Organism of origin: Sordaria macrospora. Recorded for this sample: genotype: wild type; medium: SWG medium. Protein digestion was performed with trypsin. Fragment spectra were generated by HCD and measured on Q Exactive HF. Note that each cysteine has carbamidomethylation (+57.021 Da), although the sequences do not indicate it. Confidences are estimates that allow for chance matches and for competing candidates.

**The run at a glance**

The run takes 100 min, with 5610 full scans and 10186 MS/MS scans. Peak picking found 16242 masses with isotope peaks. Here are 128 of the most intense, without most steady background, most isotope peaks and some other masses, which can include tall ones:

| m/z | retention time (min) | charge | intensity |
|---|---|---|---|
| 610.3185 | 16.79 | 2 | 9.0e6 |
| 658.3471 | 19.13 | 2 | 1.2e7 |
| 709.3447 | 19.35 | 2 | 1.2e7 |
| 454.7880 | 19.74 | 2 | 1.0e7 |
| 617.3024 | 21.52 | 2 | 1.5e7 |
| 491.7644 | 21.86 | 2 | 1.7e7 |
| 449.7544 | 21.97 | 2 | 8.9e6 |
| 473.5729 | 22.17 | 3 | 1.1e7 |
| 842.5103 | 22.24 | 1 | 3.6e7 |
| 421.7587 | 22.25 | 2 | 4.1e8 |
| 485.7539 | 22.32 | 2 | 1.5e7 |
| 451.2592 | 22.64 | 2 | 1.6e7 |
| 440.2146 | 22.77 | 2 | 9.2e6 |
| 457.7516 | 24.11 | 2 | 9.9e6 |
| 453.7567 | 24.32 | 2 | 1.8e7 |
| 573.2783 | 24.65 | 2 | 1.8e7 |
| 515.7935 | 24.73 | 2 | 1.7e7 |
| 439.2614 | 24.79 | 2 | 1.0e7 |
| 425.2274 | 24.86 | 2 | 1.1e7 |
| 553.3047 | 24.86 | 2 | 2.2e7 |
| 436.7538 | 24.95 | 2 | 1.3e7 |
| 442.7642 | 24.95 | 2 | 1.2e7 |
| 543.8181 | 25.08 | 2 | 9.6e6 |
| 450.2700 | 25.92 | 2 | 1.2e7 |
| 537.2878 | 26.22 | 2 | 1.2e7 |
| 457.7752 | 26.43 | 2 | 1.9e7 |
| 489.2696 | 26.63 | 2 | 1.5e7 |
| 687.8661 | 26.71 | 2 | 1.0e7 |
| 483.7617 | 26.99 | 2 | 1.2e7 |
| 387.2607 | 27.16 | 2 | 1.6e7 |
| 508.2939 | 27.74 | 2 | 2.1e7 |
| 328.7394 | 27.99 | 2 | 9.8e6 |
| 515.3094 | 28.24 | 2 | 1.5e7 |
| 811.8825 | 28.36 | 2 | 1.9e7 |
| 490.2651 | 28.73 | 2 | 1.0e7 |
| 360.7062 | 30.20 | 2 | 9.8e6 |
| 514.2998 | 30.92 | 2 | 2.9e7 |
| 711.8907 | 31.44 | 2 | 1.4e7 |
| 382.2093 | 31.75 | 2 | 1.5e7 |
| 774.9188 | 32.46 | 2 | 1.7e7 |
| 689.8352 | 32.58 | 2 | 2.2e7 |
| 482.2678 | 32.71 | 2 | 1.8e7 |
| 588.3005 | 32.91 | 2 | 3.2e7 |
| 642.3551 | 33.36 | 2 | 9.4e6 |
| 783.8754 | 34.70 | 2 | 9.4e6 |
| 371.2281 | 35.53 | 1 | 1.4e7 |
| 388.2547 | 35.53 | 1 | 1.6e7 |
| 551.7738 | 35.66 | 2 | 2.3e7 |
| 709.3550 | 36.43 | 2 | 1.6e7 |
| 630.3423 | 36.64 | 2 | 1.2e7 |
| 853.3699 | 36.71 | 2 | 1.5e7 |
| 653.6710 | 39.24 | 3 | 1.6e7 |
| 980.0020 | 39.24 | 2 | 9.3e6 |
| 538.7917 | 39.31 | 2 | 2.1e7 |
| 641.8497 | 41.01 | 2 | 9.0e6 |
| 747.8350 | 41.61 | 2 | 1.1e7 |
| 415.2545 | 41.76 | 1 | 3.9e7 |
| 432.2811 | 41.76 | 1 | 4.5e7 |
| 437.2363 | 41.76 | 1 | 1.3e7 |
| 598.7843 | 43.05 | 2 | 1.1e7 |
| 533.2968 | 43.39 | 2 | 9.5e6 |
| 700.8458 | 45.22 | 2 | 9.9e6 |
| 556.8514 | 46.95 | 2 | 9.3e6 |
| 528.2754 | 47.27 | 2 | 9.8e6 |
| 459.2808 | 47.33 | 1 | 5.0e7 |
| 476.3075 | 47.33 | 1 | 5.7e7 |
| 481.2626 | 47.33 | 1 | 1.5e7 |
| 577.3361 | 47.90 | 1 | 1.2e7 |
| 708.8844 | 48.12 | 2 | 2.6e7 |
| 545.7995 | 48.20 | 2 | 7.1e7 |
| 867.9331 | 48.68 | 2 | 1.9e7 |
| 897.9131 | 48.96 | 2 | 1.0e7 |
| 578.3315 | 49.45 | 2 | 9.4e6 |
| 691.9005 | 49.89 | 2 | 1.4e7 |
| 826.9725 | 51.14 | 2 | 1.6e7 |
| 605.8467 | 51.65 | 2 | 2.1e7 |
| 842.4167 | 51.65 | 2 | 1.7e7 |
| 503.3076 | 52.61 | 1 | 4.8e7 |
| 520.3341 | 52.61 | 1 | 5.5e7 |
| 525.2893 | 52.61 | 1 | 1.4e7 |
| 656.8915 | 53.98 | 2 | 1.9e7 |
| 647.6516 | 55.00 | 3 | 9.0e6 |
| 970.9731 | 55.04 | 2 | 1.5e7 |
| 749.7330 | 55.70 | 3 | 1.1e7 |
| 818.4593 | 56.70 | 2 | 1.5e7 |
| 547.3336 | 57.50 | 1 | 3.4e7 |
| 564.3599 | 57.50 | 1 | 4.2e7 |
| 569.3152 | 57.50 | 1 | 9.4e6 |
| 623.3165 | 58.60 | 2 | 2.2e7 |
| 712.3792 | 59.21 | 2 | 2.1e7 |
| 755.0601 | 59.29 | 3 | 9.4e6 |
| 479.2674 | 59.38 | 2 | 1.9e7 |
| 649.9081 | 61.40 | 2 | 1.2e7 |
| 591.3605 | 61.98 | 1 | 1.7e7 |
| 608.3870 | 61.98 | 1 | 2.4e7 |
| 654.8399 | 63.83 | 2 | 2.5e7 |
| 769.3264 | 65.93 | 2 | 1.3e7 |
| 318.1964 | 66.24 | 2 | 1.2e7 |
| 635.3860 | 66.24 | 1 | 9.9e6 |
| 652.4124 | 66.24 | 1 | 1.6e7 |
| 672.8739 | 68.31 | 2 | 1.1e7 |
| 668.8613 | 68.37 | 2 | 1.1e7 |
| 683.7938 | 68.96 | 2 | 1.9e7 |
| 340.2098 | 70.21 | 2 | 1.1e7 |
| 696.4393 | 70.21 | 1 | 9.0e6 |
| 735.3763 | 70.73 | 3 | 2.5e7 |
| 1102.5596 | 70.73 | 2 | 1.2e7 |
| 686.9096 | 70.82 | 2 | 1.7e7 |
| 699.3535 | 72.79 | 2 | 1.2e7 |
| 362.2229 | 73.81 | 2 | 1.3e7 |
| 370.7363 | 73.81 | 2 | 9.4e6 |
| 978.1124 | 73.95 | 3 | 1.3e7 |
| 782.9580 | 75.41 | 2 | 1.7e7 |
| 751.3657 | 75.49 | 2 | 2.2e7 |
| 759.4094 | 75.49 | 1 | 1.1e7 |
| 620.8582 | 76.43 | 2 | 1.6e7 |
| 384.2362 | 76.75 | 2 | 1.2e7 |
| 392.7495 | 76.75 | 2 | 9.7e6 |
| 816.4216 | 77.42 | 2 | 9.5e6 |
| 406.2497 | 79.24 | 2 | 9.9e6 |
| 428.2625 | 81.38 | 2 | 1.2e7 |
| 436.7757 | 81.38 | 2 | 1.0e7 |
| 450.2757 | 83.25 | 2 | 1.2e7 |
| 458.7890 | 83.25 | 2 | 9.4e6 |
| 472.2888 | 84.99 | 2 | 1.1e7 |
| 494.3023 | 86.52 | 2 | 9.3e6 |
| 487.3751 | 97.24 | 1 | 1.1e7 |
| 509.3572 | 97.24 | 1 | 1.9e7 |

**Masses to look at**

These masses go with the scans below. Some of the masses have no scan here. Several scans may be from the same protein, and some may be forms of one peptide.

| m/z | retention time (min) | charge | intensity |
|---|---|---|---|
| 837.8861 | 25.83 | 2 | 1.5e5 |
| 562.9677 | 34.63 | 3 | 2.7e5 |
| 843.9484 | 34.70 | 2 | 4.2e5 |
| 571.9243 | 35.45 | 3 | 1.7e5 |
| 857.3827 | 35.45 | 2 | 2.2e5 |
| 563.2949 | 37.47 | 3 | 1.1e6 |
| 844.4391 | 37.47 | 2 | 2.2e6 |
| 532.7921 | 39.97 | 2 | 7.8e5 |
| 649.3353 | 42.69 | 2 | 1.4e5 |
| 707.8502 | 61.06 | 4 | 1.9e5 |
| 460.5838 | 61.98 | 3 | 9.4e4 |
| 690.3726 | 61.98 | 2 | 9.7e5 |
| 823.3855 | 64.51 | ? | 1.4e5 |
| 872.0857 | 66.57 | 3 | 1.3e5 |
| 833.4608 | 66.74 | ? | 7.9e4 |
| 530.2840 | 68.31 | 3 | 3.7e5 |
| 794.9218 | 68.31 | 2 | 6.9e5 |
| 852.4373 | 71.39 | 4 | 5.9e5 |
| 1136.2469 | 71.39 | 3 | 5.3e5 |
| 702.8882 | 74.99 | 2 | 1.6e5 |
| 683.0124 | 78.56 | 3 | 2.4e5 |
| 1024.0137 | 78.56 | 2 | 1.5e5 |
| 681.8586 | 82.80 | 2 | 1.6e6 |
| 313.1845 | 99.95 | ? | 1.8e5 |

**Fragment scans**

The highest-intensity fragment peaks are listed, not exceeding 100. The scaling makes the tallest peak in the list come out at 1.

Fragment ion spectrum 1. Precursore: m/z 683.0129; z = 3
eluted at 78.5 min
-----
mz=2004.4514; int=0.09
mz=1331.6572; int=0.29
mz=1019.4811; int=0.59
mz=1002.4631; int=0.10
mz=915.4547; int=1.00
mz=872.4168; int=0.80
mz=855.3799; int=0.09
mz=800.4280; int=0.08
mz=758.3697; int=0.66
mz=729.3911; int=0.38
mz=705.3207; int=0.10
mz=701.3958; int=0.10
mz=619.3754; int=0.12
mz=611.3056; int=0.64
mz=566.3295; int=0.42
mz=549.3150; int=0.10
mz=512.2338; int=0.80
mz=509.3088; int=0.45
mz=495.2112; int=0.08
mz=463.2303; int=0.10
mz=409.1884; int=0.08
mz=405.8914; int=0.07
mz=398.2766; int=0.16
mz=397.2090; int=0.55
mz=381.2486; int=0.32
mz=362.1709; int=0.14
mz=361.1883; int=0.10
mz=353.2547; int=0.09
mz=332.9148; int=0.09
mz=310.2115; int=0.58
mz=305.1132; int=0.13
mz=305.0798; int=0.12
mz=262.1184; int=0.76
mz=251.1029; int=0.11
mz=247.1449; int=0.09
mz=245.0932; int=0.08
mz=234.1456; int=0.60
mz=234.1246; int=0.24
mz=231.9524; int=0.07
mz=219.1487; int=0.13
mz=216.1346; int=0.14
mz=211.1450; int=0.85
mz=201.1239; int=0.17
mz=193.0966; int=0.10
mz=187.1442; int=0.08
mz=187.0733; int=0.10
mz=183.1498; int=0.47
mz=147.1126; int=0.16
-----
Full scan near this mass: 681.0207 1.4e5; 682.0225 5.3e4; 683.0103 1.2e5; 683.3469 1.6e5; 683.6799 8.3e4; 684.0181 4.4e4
Annotation: y1 at 147.1126; y2 at 234.1456; y3 at 397.2090; y4 at 512.2338; y5 at 611.3056; y6 at 758.3697; y7 at 872.4168; y8 at 1019.4811; b2 at 211.1450; b3 at 310.2115; b4 at 381.2486; b5 at 509.3088; b6 at 566.3295; b7 at 729.3911; b8 at 800.4280; b9 at 915.4547; y2-H2O at 216.1346; y4-NH3 at 495.2112; y7-NH3 at 855.3799; y8-NH3 at 1002.4631; a2 at 183.1498; a4 at 353.2547; a7 at 701.3958; internal FV-CO at 219.1487; internal FN-CO at 234.1246; internal FV at 247.1449; internal YS at 251.1029; internal FN at 262.1184; internal NFV at 361.1883; internal FVD at 362.1709; internal FNF at 409.1884
First choice: PLVAQGYADLFNFVDYSK (99%)

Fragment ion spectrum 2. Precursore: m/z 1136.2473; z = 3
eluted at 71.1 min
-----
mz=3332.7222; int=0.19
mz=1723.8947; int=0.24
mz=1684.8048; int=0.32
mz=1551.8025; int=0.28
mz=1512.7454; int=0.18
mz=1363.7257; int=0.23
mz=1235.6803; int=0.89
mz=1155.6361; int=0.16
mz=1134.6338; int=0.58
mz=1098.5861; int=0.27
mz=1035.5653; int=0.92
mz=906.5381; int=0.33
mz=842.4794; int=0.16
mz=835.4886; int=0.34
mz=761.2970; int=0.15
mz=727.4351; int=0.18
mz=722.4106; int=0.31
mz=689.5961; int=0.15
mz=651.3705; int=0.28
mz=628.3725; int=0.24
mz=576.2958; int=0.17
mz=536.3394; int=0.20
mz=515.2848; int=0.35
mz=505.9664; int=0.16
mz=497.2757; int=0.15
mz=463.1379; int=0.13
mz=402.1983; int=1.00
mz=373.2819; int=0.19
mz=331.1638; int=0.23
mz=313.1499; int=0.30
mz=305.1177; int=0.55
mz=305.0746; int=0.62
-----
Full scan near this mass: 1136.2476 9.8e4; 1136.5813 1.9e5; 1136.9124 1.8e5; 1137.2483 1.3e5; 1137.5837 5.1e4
Annotation: y3 at 373.2819; y4 at 536.3394; y5 at 651.3705; y6 at 722.4106; y7 at 835.4886; y8 at 906.5381; y9 at 1035.5653; y10 at 1134.6338; y11 at 1235.6803; y12 at 1363.7257; y14 at 1551.8025; b3 at 331.1638; b4 at 402.1983; b5 at 515.2848; b6 at 628.3725; b7 at 727.4351; b10 at 1098.5861; b11 at 1155.6361; b14 at 1512.7454; b16 at 1684.8048; b3-H2O at 313.1499; b5-H2O at 497.2757
First choice: TTQAILVAHYGENNTAGNSTQTVEALADYLIK (99%)

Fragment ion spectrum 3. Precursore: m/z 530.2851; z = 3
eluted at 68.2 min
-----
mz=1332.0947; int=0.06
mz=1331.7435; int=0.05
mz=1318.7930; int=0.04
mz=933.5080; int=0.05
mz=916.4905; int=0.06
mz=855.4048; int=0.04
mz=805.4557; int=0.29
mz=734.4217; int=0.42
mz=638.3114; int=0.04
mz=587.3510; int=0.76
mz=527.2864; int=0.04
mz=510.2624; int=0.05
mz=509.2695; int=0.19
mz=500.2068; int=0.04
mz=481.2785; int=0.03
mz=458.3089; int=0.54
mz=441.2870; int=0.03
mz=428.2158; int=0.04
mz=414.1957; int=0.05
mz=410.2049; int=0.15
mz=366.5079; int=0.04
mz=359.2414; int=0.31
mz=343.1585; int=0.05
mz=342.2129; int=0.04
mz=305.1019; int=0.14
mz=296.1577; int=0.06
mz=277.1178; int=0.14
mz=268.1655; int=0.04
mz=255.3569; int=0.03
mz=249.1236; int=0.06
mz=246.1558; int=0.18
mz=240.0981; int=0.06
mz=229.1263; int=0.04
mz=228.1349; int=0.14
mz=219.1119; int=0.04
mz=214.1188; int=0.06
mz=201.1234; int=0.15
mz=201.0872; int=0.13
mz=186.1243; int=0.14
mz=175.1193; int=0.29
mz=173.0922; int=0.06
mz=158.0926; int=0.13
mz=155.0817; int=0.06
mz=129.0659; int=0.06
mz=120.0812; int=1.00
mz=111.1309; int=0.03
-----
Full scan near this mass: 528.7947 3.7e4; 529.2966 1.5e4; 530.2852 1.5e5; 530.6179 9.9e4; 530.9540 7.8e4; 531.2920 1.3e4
Annotation: y1 at 175.1193; y2 at 246.1558; y3 at 359.2414; y4 at 458.3089; y5 at 587.3510; y6 at 734.4217; y7 at 805.4557; y8 at 933.5080; b2 at 201.0872; b4 at 428.2158; b5 at 527.2864; y1-NH3 at 158.0926; y2-NH3 at 229.1263; y3-NH3 at 342.2129; y4-NH3 at 441.2870; y8-NH3 at 916.4905; b3-H2O at 296.1577; b4-H2O at 410.2049; b5-H2O at 509.2695; b5-NH3 at 510.2624; b6-H2O at 638.3114; a2 at 173.0922; internal NV-CO at 186.1243; internal NV at 214.1188; internal AF at 219.1119; internal IN at 228.1349; internal FE-CO at 249.1236; internal FE at 277.1178; internal NVE at 343.1585; F immonium at 120.0812
First choice: EAINVEQAFEVIAR (99%)

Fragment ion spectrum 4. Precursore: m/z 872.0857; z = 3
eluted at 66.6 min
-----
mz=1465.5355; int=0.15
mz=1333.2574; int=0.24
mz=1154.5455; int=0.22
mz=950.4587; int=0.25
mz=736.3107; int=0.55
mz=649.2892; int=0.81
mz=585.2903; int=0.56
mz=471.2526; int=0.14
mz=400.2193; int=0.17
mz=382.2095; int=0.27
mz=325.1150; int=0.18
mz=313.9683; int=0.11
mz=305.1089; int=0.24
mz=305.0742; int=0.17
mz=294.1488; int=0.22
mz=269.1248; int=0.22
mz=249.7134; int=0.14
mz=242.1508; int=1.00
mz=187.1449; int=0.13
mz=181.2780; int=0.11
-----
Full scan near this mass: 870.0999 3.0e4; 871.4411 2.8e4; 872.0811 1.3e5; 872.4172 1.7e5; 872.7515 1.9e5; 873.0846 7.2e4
Annotation: y2 at 294.1488; y5 at 649.2892; y8 at 950.4587; y10 at 1154.5455; b3 at 242.1508; y5-CH4SO at 585.2903
First choice: GAIISAAGDSTWAATSGFTLSPEEM(+15.99)K (60%)

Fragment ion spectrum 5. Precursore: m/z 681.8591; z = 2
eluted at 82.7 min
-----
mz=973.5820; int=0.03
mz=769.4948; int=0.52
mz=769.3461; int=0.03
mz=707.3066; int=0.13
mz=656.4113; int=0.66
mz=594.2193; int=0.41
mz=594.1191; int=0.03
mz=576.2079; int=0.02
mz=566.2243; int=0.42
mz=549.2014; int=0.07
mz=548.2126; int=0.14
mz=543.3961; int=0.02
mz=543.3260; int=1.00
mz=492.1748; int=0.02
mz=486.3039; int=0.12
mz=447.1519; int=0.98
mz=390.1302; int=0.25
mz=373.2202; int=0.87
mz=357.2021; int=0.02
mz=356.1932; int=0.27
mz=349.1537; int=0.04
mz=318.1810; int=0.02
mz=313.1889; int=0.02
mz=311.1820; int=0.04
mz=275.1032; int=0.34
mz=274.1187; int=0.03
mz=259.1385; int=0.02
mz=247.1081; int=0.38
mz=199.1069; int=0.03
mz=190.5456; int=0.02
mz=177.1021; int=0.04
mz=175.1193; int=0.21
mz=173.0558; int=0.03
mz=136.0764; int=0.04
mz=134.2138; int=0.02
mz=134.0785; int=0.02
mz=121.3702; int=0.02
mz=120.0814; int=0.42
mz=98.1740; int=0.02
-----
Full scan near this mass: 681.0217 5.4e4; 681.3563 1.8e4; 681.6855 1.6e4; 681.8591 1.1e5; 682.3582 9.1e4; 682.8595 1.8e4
Annotation: y1 at 175.1193; y3 at 373.2202; y4 at 486.3039; y5 at 543.3260; y6 at 656.4113; y7 at 769.4948; y9 at 973.5820; b2 at 275.1032; b3 at 390.1302; b4 at 447.1519; b5 at 594.2193; b6 at 707.3066; y2-NH3 at 259.1385; y3-NH3 at 356.1932; b5-H2O at 576.2079; a2 at 247.1081; a5 at 566.2243; internal DG at 173.0558; internal PT at 199.1069; internal GFL at 318.1810; F immonium at 120.0814; Y immonium at 136.0764
First choice: (-17.03)-QYDGFLLGIPTR (99%)

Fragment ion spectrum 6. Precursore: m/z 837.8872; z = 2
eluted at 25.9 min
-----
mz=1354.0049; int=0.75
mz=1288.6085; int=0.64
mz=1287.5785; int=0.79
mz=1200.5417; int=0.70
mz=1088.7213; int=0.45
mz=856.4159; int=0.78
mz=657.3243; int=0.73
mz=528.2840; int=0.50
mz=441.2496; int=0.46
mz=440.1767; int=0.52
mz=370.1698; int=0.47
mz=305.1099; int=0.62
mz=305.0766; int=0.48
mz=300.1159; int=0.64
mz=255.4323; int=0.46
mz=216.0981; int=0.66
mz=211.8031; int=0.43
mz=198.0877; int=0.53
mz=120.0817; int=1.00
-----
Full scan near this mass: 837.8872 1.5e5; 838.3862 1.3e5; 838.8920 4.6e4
Annotation: y3 at 441.2496; y4 at 528.2840; y5 at 657.3243; y7 at 856.4159; y10 at 1200.5417; y11 at 1287.5785; b2 at 216.0981; b2-H2O at 198.0877; b3-NH3 at 300.1159; b4-H2O at 370.1698; F immonium at 120.0817
First choice: QSTASSEQAQESFFK (99%)

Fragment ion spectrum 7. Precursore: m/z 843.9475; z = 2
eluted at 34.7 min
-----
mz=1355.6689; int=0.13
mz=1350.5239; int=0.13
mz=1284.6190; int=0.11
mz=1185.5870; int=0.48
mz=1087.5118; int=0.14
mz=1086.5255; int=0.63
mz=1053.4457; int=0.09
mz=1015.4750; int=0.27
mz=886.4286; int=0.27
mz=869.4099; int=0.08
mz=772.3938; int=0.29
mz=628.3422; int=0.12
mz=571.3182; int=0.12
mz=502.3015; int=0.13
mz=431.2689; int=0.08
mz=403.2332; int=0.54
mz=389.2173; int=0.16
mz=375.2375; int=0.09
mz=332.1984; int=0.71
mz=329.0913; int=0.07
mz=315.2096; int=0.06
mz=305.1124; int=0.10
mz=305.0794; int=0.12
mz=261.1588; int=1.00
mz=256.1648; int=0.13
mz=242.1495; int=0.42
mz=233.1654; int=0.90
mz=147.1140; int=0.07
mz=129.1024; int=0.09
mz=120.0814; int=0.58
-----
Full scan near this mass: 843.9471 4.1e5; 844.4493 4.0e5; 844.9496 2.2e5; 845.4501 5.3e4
Annotation: y1 at 147.1140; y5 at 571.3182; y6 at 628.3422; y8 at 772.3938; y9 at 886.4286; y10 at 1015.4750; y11 at 1086.5255; y12 at 1185.5870; y14 at 1355.6689; b2 at 261.1588; b3 at 332.1984; b4 at 403.2332; b5 at 502.3015; y1-H2O at 129.1024; y9-NH3 at 869.4099; a2 at 233.1654; a4 at 375.2375; internal AAV at 242.1495; internal IAA at 256.1648; F immonium at 120.0814
First choice: FIAAVVAENGSGPNVNK (98%)

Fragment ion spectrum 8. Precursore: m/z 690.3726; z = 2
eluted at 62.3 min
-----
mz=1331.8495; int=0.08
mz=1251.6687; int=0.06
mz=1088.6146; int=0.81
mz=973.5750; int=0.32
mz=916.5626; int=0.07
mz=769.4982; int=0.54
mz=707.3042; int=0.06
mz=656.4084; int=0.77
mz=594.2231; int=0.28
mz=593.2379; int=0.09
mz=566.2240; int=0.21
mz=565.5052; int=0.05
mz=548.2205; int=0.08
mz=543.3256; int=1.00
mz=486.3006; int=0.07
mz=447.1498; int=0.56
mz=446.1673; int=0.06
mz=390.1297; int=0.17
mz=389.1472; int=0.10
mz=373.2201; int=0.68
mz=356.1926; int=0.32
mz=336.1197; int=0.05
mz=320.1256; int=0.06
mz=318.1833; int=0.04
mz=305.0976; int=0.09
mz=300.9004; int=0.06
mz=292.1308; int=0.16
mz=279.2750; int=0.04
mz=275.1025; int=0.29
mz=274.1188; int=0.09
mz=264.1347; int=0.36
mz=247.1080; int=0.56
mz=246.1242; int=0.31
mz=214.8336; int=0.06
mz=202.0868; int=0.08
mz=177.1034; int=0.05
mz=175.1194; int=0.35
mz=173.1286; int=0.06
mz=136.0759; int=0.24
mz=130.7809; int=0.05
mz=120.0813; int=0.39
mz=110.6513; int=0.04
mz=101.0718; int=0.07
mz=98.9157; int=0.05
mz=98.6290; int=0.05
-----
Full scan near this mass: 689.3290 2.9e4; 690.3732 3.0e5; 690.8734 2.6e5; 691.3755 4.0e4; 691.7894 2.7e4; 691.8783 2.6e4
Relative to scan 5, the neutral mass is about 17.03 Da heavier. The peaks in common include that scan's y1, y3, y4, y5, y6, y7 and y9. Shifted by that mass: that scan's b2 to 292.1308.
Annotation: y1 at 175.1194; y3 at 373.2201; y4 at 486.3006; y5 at 543.3256; y6 at 656.4084; y7 at 769.4982; y8 at 916.5626; y9 at 973.5750; y10 at 1088.6146; y11 at 1251.6687; b2 at 292.1308; y3-NH3 at 356.1926; b2-H2O at 274.1188; b2-NH3 at 275.1025; b3-H2O at 389.1472; b3-NH3 at 390.1297; b4-H2O at 446.1673; b4-NH3 at 447.1498; b5-H2O at 593.2379; b5-NH3 at 594.2231; b6-NH3 at 707.3042; a1 at 101.0718; a2 at 264.1347; internal GFL at 318.1833; internal DGF at 320.1256; internal YDG at 336.1197; F immonium at 120.0813; Y immonium at 136.0759
First choice: QYDGFLLGIPTR (99%)

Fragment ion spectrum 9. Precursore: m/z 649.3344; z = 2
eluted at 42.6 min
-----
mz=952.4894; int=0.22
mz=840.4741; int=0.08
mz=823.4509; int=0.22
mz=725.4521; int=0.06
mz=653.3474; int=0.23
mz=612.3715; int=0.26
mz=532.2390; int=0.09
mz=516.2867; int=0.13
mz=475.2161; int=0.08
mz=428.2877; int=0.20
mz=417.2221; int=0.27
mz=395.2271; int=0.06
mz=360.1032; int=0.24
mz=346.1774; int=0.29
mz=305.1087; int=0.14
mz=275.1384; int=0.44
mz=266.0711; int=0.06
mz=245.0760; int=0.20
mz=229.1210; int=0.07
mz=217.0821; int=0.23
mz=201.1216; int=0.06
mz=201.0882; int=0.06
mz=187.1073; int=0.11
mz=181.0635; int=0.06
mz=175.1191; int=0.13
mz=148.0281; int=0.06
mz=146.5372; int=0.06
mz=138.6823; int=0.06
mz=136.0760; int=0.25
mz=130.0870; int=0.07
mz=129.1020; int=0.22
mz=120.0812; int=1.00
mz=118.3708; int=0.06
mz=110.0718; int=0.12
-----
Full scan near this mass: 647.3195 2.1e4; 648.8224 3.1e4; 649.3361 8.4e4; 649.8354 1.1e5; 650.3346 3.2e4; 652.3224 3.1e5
Annotation: y1 at 175.1191; y4 at 417.2221; y5 at 516.2867; y6 at 653.3474; y8 at 823.4509; y9 at 952.4894; b2 at 275.1384; b3 at 346.1774; b4 at 475.2161; b5 at 532.2390; internal AE at 201.0882; H immonium at 110.0718; F immonium at 120.0812
First choice: (+27.99)-VFAEGIHVGGQR (90%)

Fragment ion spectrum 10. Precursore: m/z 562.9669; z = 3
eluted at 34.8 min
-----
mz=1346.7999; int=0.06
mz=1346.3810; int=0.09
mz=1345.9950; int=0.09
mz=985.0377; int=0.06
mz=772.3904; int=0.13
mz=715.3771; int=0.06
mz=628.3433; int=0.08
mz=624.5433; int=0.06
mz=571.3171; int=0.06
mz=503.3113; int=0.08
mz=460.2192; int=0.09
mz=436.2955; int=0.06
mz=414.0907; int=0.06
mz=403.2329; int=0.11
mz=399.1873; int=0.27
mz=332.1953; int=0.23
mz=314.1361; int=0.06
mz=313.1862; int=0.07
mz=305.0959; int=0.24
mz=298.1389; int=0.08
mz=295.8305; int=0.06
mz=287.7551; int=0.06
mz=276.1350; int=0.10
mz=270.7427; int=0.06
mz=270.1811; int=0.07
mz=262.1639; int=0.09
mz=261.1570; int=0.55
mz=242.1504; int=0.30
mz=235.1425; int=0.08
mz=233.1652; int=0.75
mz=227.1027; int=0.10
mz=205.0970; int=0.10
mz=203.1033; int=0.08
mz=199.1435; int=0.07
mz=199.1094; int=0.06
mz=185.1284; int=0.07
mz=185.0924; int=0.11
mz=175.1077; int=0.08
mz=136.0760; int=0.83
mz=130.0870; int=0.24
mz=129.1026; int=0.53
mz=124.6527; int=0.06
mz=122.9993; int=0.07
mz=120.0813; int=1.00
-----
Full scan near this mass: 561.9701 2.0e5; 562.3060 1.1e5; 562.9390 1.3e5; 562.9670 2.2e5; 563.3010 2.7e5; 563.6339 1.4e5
The same neutral mass as scan 7, at another charge and at about the same time. The peaks in common include scan 7's b2, b3, b4, y5, y6 and y8.
Annotation: y5 at 571.3171; y6 at 628.3433; y7 at 715.3771; y8 at 772.3904; b2 at 261.1570; b3 at 332.1953; b4 at 403.2329; y1-H2O at 129.1026; y1-NH3 at 130.0870; a2 at 233.1652; internal IA at 185.1284; internal VV at 199.1435; internal AAV at 242.1504; internal AVV at 270.1811; F immonium at 120.0813
First choice: FIAAVVAENGSGPNVNK (90%)

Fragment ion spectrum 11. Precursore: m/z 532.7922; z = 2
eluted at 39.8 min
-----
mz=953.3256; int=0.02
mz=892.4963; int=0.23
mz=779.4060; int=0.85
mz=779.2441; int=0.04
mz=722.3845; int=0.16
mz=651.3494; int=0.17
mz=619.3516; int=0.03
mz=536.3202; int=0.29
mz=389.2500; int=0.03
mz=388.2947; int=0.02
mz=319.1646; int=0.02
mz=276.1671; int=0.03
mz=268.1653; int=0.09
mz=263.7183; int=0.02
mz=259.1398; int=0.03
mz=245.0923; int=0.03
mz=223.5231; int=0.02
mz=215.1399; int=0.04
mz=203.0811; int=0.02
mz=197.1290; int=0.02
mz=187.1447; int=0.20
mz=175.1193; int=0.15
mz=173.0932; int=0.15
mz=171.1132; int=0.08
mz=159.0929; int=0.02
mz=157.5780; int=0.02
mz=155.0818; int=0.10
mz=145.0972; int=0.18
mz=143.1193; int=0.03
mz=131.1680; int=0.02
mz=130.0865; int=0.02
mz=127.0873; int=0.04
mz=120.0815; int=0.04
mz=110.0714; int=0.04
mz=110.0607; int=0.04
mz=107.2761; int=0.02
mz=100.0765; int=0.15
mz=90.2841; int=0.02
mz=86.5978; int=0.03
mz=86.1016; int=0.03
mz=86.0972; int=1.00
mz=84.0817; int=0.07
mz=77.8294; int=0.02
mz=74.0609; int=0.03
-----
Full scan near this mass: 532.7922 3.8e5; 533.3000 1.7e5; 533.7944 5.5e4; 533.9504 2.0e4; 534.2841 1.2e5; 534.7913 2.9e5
Annotation: y1 at 175.1193; y2 at 276.1671; y3 at 389.2500; y4 at 536.3202; y5 at 651.3494; y6 at 722.3845; y7 at 779.4060; y8 at 892.4963; b2 at 173.0932; y2-NH3 at 259.1398; b2-H2O at 155.0818; b3-H2O at 268.1653; a2 at 145.0972; internal IG-CO at 143.1193; internal IG at 171.1132; internal TI-CO at 187.1447; internal TI-H2O at 197.1290; internal TI at 215.1399; T immonium at 74.0609; L/I immonium at 86.0972; F immonium at 120.0815
First choice: ATIGADFLTR (99%)

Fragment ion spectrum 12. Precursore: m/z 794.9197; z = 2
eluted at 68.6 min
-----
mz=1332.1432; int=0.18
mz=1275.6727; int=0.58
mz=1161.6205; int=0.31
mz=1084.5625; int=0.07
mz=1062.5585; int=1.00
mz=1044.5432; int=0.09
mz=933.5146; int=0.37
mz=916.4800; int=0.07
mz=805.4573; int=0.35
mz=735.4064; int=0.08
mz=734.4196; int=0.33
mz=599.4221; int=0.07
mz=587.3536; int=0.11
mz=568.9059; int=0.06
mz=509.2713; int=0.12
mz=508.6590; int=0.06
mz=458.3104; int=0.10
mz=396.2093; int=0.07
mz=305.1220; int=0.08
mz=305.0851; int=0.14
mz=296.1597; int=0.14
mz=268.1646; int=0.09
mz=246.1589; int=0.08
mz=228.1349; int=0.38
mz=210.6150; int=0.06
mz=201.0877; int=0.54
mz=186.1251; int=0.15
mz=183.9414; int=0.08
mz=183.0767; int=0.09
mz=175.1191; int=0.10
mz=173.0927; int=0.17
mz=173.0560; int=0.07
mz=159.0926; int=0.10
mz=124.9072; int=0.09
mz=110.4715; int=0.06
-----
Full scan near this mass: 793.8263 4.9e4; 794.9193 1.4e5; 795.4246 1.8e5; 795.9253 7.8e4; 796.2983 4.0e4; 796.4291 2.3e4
Same neutral mass as scan 3, in a different charge state and at about the same time. Recurring here: scan 3's b2, y1, y2, y4, y5, y6, y7 and y8.
Annotation: y1 at 175.1191; y2 at 246.1589; y4 at 458.3104; y5 at 587.3536; y6 at 734.4196; y7 at 805.4573; y8 at 933.5146; y9 at 1062.5585; y10 at 1161.6205; y11 at 1275.6727; b2 at 201.0877; y8-NH3 at 916.4800; y9-H2O at 1044.5432; b2-H2O at 183.0767; b3-H2O at 296.1597; b5-H2O at 509.2713; a2 at 173.0927; internal IN at 228.1349
First choice: EAINVEQAFEVIAR (99%)

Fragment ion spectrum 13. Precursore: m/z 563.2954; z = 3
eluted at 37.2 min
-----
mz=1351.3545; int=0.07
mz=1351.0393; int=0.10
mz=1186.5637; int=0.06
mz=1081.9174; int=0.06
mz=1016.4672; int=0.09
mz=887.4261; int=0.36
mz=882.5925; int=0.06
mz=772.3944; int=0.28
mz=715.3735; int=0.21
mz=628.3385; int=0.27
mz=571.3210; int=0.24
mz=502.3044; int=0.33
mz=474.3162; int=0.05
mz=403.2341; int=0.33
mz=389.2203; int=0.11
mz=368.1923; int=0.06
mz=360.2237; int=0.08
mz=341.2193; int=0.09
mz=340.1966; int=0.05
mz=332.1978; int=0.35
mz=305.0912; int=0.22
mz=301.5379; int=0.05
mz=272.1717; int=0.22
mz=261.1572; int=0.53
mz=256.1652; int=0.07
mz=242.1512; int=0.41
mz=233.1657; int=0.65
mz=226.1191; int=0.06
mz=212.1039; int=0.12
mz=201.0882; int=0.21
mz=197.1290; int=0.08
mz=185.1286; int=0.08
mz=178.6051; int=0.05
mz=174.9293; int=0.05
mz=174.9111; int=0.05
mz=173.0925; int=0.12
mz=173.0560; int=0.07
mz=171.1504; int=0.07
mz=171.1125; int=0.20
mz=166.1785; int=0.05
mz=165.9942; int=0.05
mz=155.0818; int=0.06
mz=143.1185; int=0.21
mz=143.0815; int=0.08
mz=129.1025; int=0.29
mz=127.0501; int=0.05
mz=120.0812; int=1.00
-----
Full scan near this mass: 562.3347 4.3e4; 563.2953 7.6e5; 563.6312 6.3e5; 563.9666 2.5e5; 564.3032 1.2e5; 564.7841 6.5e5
Against scan 7, this peptide measures about 0.98 Da heavier. The peaks in common include that scan's b2, b3, b4, b5, y5, y6 and y8. Shifted by that mass: that scan's y9 to 887.4261, y10 to 1016.4672, y12 to 1186.5637.
Annotation: y3 at 360.2237; y5 at 571.3210; y6 at 628.3385; y7 at 715.3735; y8 at 772.3944; y9 at 887.4261; y10 at 1016.4672; y12 at 1186.5637; b2 at 261.1572; b3 at 332.1978; b4 at 403.2341; b5 at 502.3044; y1-H2O at 129.1025; a2 at 233.1657; internal AA at 143.0815; internal AV-CO at 143.1185; internal GP at 155.0818; internal AV at 171.1125; internal N(+0.98)G at 173.0560; internal AE-CO at 173.0925; internal IA at 185.1286; internal AE at 201.0882; internal PN at 212.1039; internal AAV at 242.1512; internal IAA at 256.1652; internal AAVV at 341.2193; internal GPNV at 368.1923; F immonium at 120.0812
First choice: FIAAVVAEN(+0.98)GSGPNVNK (99%)

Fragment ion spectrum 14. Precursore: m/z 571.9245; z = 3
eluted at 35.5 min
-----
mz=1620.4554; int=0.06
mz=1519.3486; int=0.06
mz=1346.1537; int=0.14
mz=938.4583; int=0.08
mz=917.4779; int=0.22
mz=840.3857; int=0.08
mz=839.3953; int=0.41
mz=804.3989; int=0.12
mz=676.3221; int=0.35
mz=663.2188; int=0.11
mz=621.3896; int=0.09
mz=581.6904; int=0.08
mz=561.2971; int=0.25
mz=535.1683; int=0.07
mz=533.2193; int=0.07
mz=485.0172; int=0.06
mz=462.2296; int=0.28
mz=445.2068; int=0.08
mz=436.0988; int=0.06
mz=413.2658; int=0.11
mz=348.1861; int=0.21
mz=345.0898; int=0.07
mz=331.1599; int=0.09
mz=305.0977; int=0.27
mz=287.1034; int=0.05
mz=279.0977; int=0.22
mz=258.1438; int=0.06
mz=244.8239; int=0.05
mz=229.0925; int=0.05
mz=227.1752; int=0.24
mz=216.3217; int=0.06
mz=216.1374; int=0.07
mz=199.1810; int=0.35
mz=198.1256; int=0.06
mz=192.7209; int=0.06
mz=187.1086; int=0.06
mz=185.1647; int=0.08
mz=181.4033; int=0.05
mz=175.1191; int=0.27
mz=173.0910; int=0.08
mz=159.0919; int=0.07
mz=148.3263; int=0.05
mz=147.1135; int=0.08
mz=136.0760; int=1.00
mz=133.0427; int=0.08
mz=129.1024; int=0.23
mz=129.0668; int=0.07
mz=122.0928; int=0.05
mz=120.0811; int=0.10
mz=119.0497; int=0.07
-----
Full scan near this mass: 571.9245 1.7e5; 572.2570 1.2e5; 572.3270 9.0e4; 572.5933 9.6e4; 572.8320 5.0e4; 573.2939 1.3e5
Annotation: y1 at 147.1135; y3 at 348.1861; y4 at 462.2296; y5 at 561.2971; y6 at 676.3221; y7 at 839.3953; y8 at 938.4583; b2 at 129.0668; b6 at 663.2188; y1-H2O at 129.1024; y2-H2O at 216.1374; y3-NH3 at 331.1599; y4-NH3 at 445.2068; internal NN at 229.0925; internal YD at 279.0977; internal CCVL at 533.2193; C(cam) immonium at 133.0427; Y immonium at 136.0760
First choice: GADCCVLVYDVNNSK (99%)

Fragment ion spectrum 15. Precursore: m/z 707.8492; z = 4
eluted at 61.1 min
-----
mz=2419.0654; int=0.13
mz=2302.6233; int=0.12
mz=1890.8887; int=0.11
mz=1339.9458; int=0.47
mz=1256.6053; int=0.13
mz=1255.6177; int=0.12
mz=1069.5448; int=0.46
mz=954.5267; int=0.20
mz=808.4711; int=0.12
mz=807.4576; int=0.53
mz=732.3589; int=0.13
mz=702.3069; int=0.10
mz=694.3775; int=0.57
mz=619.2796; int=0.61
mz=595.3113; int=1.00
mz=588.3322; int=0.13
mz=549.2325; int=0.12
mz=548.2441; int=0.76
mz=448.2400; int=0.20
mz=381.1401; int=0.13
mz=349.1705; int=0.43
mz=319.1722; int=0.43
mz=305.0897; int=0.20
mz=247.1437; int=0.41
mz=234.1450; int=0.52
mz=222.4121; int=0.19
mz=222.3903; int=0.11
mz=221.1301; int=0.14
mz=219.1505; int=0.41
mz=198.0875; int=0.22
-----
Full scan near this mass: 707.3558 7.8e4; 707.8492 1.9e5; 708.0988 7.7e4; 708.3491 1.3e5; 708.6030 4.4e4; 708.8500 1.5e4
Annotation: y3 at 319.1722; y6 at 548.2441; y7 at 619.2796; y8 at 732.3589; b2 at 247.1437; b26++ at 1255.6177; a2 at 219.1505
First choice: VFAELSDLSQVHGGSPWGAGTLAGGDGSR (60%)

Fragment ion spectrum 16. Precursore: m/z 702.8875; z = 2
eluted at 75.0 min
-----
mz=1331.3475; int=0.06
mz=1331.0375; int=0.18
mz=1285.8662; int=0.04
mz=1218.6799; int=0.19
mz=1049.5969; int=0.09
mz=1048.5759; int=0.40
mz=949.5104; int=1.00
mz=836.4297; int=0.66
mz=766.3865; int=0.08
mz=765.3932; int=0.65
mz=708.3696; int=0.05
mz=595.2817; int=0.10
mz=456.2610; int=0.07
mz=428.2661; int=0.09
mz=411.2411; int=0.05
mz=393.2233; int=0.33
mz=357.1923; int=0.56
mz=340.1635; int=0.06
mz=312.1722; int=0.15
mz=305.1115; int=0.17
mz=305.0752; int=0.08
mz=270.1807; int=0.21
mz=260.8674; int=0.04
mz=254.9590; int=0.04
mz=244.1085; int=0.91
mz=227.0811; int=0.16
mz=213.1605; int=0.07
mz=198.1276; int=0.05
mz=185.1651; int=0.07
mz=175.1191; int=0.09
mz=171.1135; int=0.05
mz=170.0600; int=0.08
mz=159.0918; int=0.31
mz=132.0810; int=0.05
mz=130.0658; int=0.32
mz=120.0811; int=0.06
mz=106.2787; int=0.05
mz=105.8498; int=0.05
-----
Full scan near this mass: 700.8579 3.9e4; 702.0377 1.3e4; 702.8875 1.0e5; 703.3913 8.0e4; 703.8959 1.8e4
Annotation: y1 at 175.1191; y3 at 393.2233; y5 at 595.2817; y6 at 708.3696; y7 at 765.3932; y8 at 836.4297; y9 at 949.5104; y10 at 1048.5759; y12 at 1218.6799; b2 at 244.1085; b3 at 357.1923; b4 at 456.2610; a4 at 428.2661; internal GL at 171.1135; internal LV-CO at 185.1651; internal LV at 213.1605; internal GLV at 270.1807; F immonium at 120.0811; W immonium at 159.0918
First choice: WGLVLAGISDFAR (99%)

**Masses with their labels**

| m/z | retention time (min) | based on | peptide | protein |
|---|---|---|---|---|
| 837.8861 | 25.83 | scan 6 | QSTASSEQAQESFFK | Mitochondrial pyruvate carrier (A0A8S8ZMQ5) |
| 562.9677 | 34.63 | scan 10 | FIAAVVAENGSGPNVNK | Profilin (A0A8S8ZRR2) |
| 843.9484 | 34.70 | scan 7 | FIAAVVAENGSGPNVNK | Profilin (A0A8S8ZRR2) |
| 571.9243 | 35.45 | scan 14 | GADCCVLVYDVNNSK | Uncharacterized protein (A0A8S8ZWY1) |
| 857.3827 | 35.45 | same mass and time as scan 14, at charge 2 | GADCCVLVYDVNNSK | Uncharacterized protein (A0A8S8ZWY1) |
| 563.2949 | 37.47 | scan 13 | FIAAVVAEN(+0.98)GSGPNVNK | Profilin (A0A8S8ZRR2) |
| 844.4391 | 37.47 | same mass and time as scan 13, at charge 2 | FIAAVVAEN(+0.98)GSGPNVNK | Profilin (A0A8S8ZRR2) |
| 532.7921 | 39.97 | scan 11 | ATIGADFLTR | Uncharacterized protein (A0A8S8ZWY1) |
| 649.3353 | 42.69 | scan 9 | (+27.99)-VFAEGIHVGGQR | Profilin (A0A8S8ZRR2) |
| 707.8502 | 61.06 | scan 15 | VFAELSDLSQVHGGSPWGAGTLAGGDGSR (uncertain) | Flavodoxin-like domain-containing protein (A0A8S8ZX84), if the peptide is right |
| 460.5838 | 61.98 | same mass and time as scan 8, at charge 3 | QYDGFLLGIPTR | Flavodoxin-like domain-containing protein (A0A8S8ZX84) |
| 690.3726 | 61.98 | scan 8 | QYDGFLLGIPTR | Flavodoxin-like domain-containing protein (A0A8S8ZX84) |
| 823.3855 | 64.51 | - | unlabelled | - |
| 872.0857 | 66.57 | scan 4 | GAIISAAGDSTWAATSGFTLSPEEM(+15.99)K (uncertain) | Profilin (A0A8S8ZRR2), if the peptide is right |
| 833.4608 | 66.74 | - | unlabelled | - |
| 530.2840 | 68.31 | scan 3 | EAINVEQAFEVIAR | Uncharacterized protein (A0A8S8ZWY1) |
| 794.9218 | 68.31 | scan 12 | EAINVEQAFEVIAR | Uncharacterized protein (A0A8S8ZWY1) |
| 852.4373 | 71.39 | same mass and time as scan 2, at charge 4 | TTQAILVAHYGENNTAGNSTQTVEALADYLIK | Profilin (A0A8S8ZRR2) |
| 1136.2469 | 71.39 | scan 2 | TTQAILVAHYGENNTAGNSTQTVEALADYLIK | Profilin (A0A8S8ZRR2) |
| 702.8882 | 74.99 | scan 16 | WGLVLAGISDFAR | Mitochondrial pyruvate carrier (A0A8S8ZMQ5) |
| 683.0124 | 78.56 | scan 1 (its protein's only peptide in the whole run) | PLVAQGYADLFNFVDYSK | Phosphatidyl-N-methylethanolamine N-methyltransferase (A0A8S8ZFK0) (rests on one peptide) |
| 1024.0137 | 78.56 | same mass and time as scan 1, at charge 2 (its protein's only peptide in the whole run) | PLVAQGYADLFNFVDYSK | Phosphatidyl-N-methylethanolamine N-methyltransferase (A0A8S8ZFK0) (rests on one peptide) |
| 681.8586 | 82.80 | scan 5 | (-17.03)-QYDGFLLGIPTR | Flavodoxin-like domain-containing protein (A0A8S8ZX84) |
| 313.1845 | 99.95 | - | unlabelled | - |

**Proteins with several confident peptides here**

- Scans 2, 7, 9, 10 and 13: 3 peptides of Profilin (SMACR_00958, A0A8S8ZRR2). These scans cover residues 46-74 and 99-130 of its 133 residues. Scan 4 may belong here too.
- Scans 3, 11, 12 and 14: 3 peptides of Uncharacterized protein (SMACR_02569, A0A8S8ZWY1). These scans cover residues 39-48, 80-94 and 160-173 of its 205 residues.
- Scans 6 and 16: 2 peptides of Mitochondrial pyruvate carrier (SMACR_02884, A0A8S8ZMQ5). These scans cover residues 33-47 and 68-80 of its 168 residues.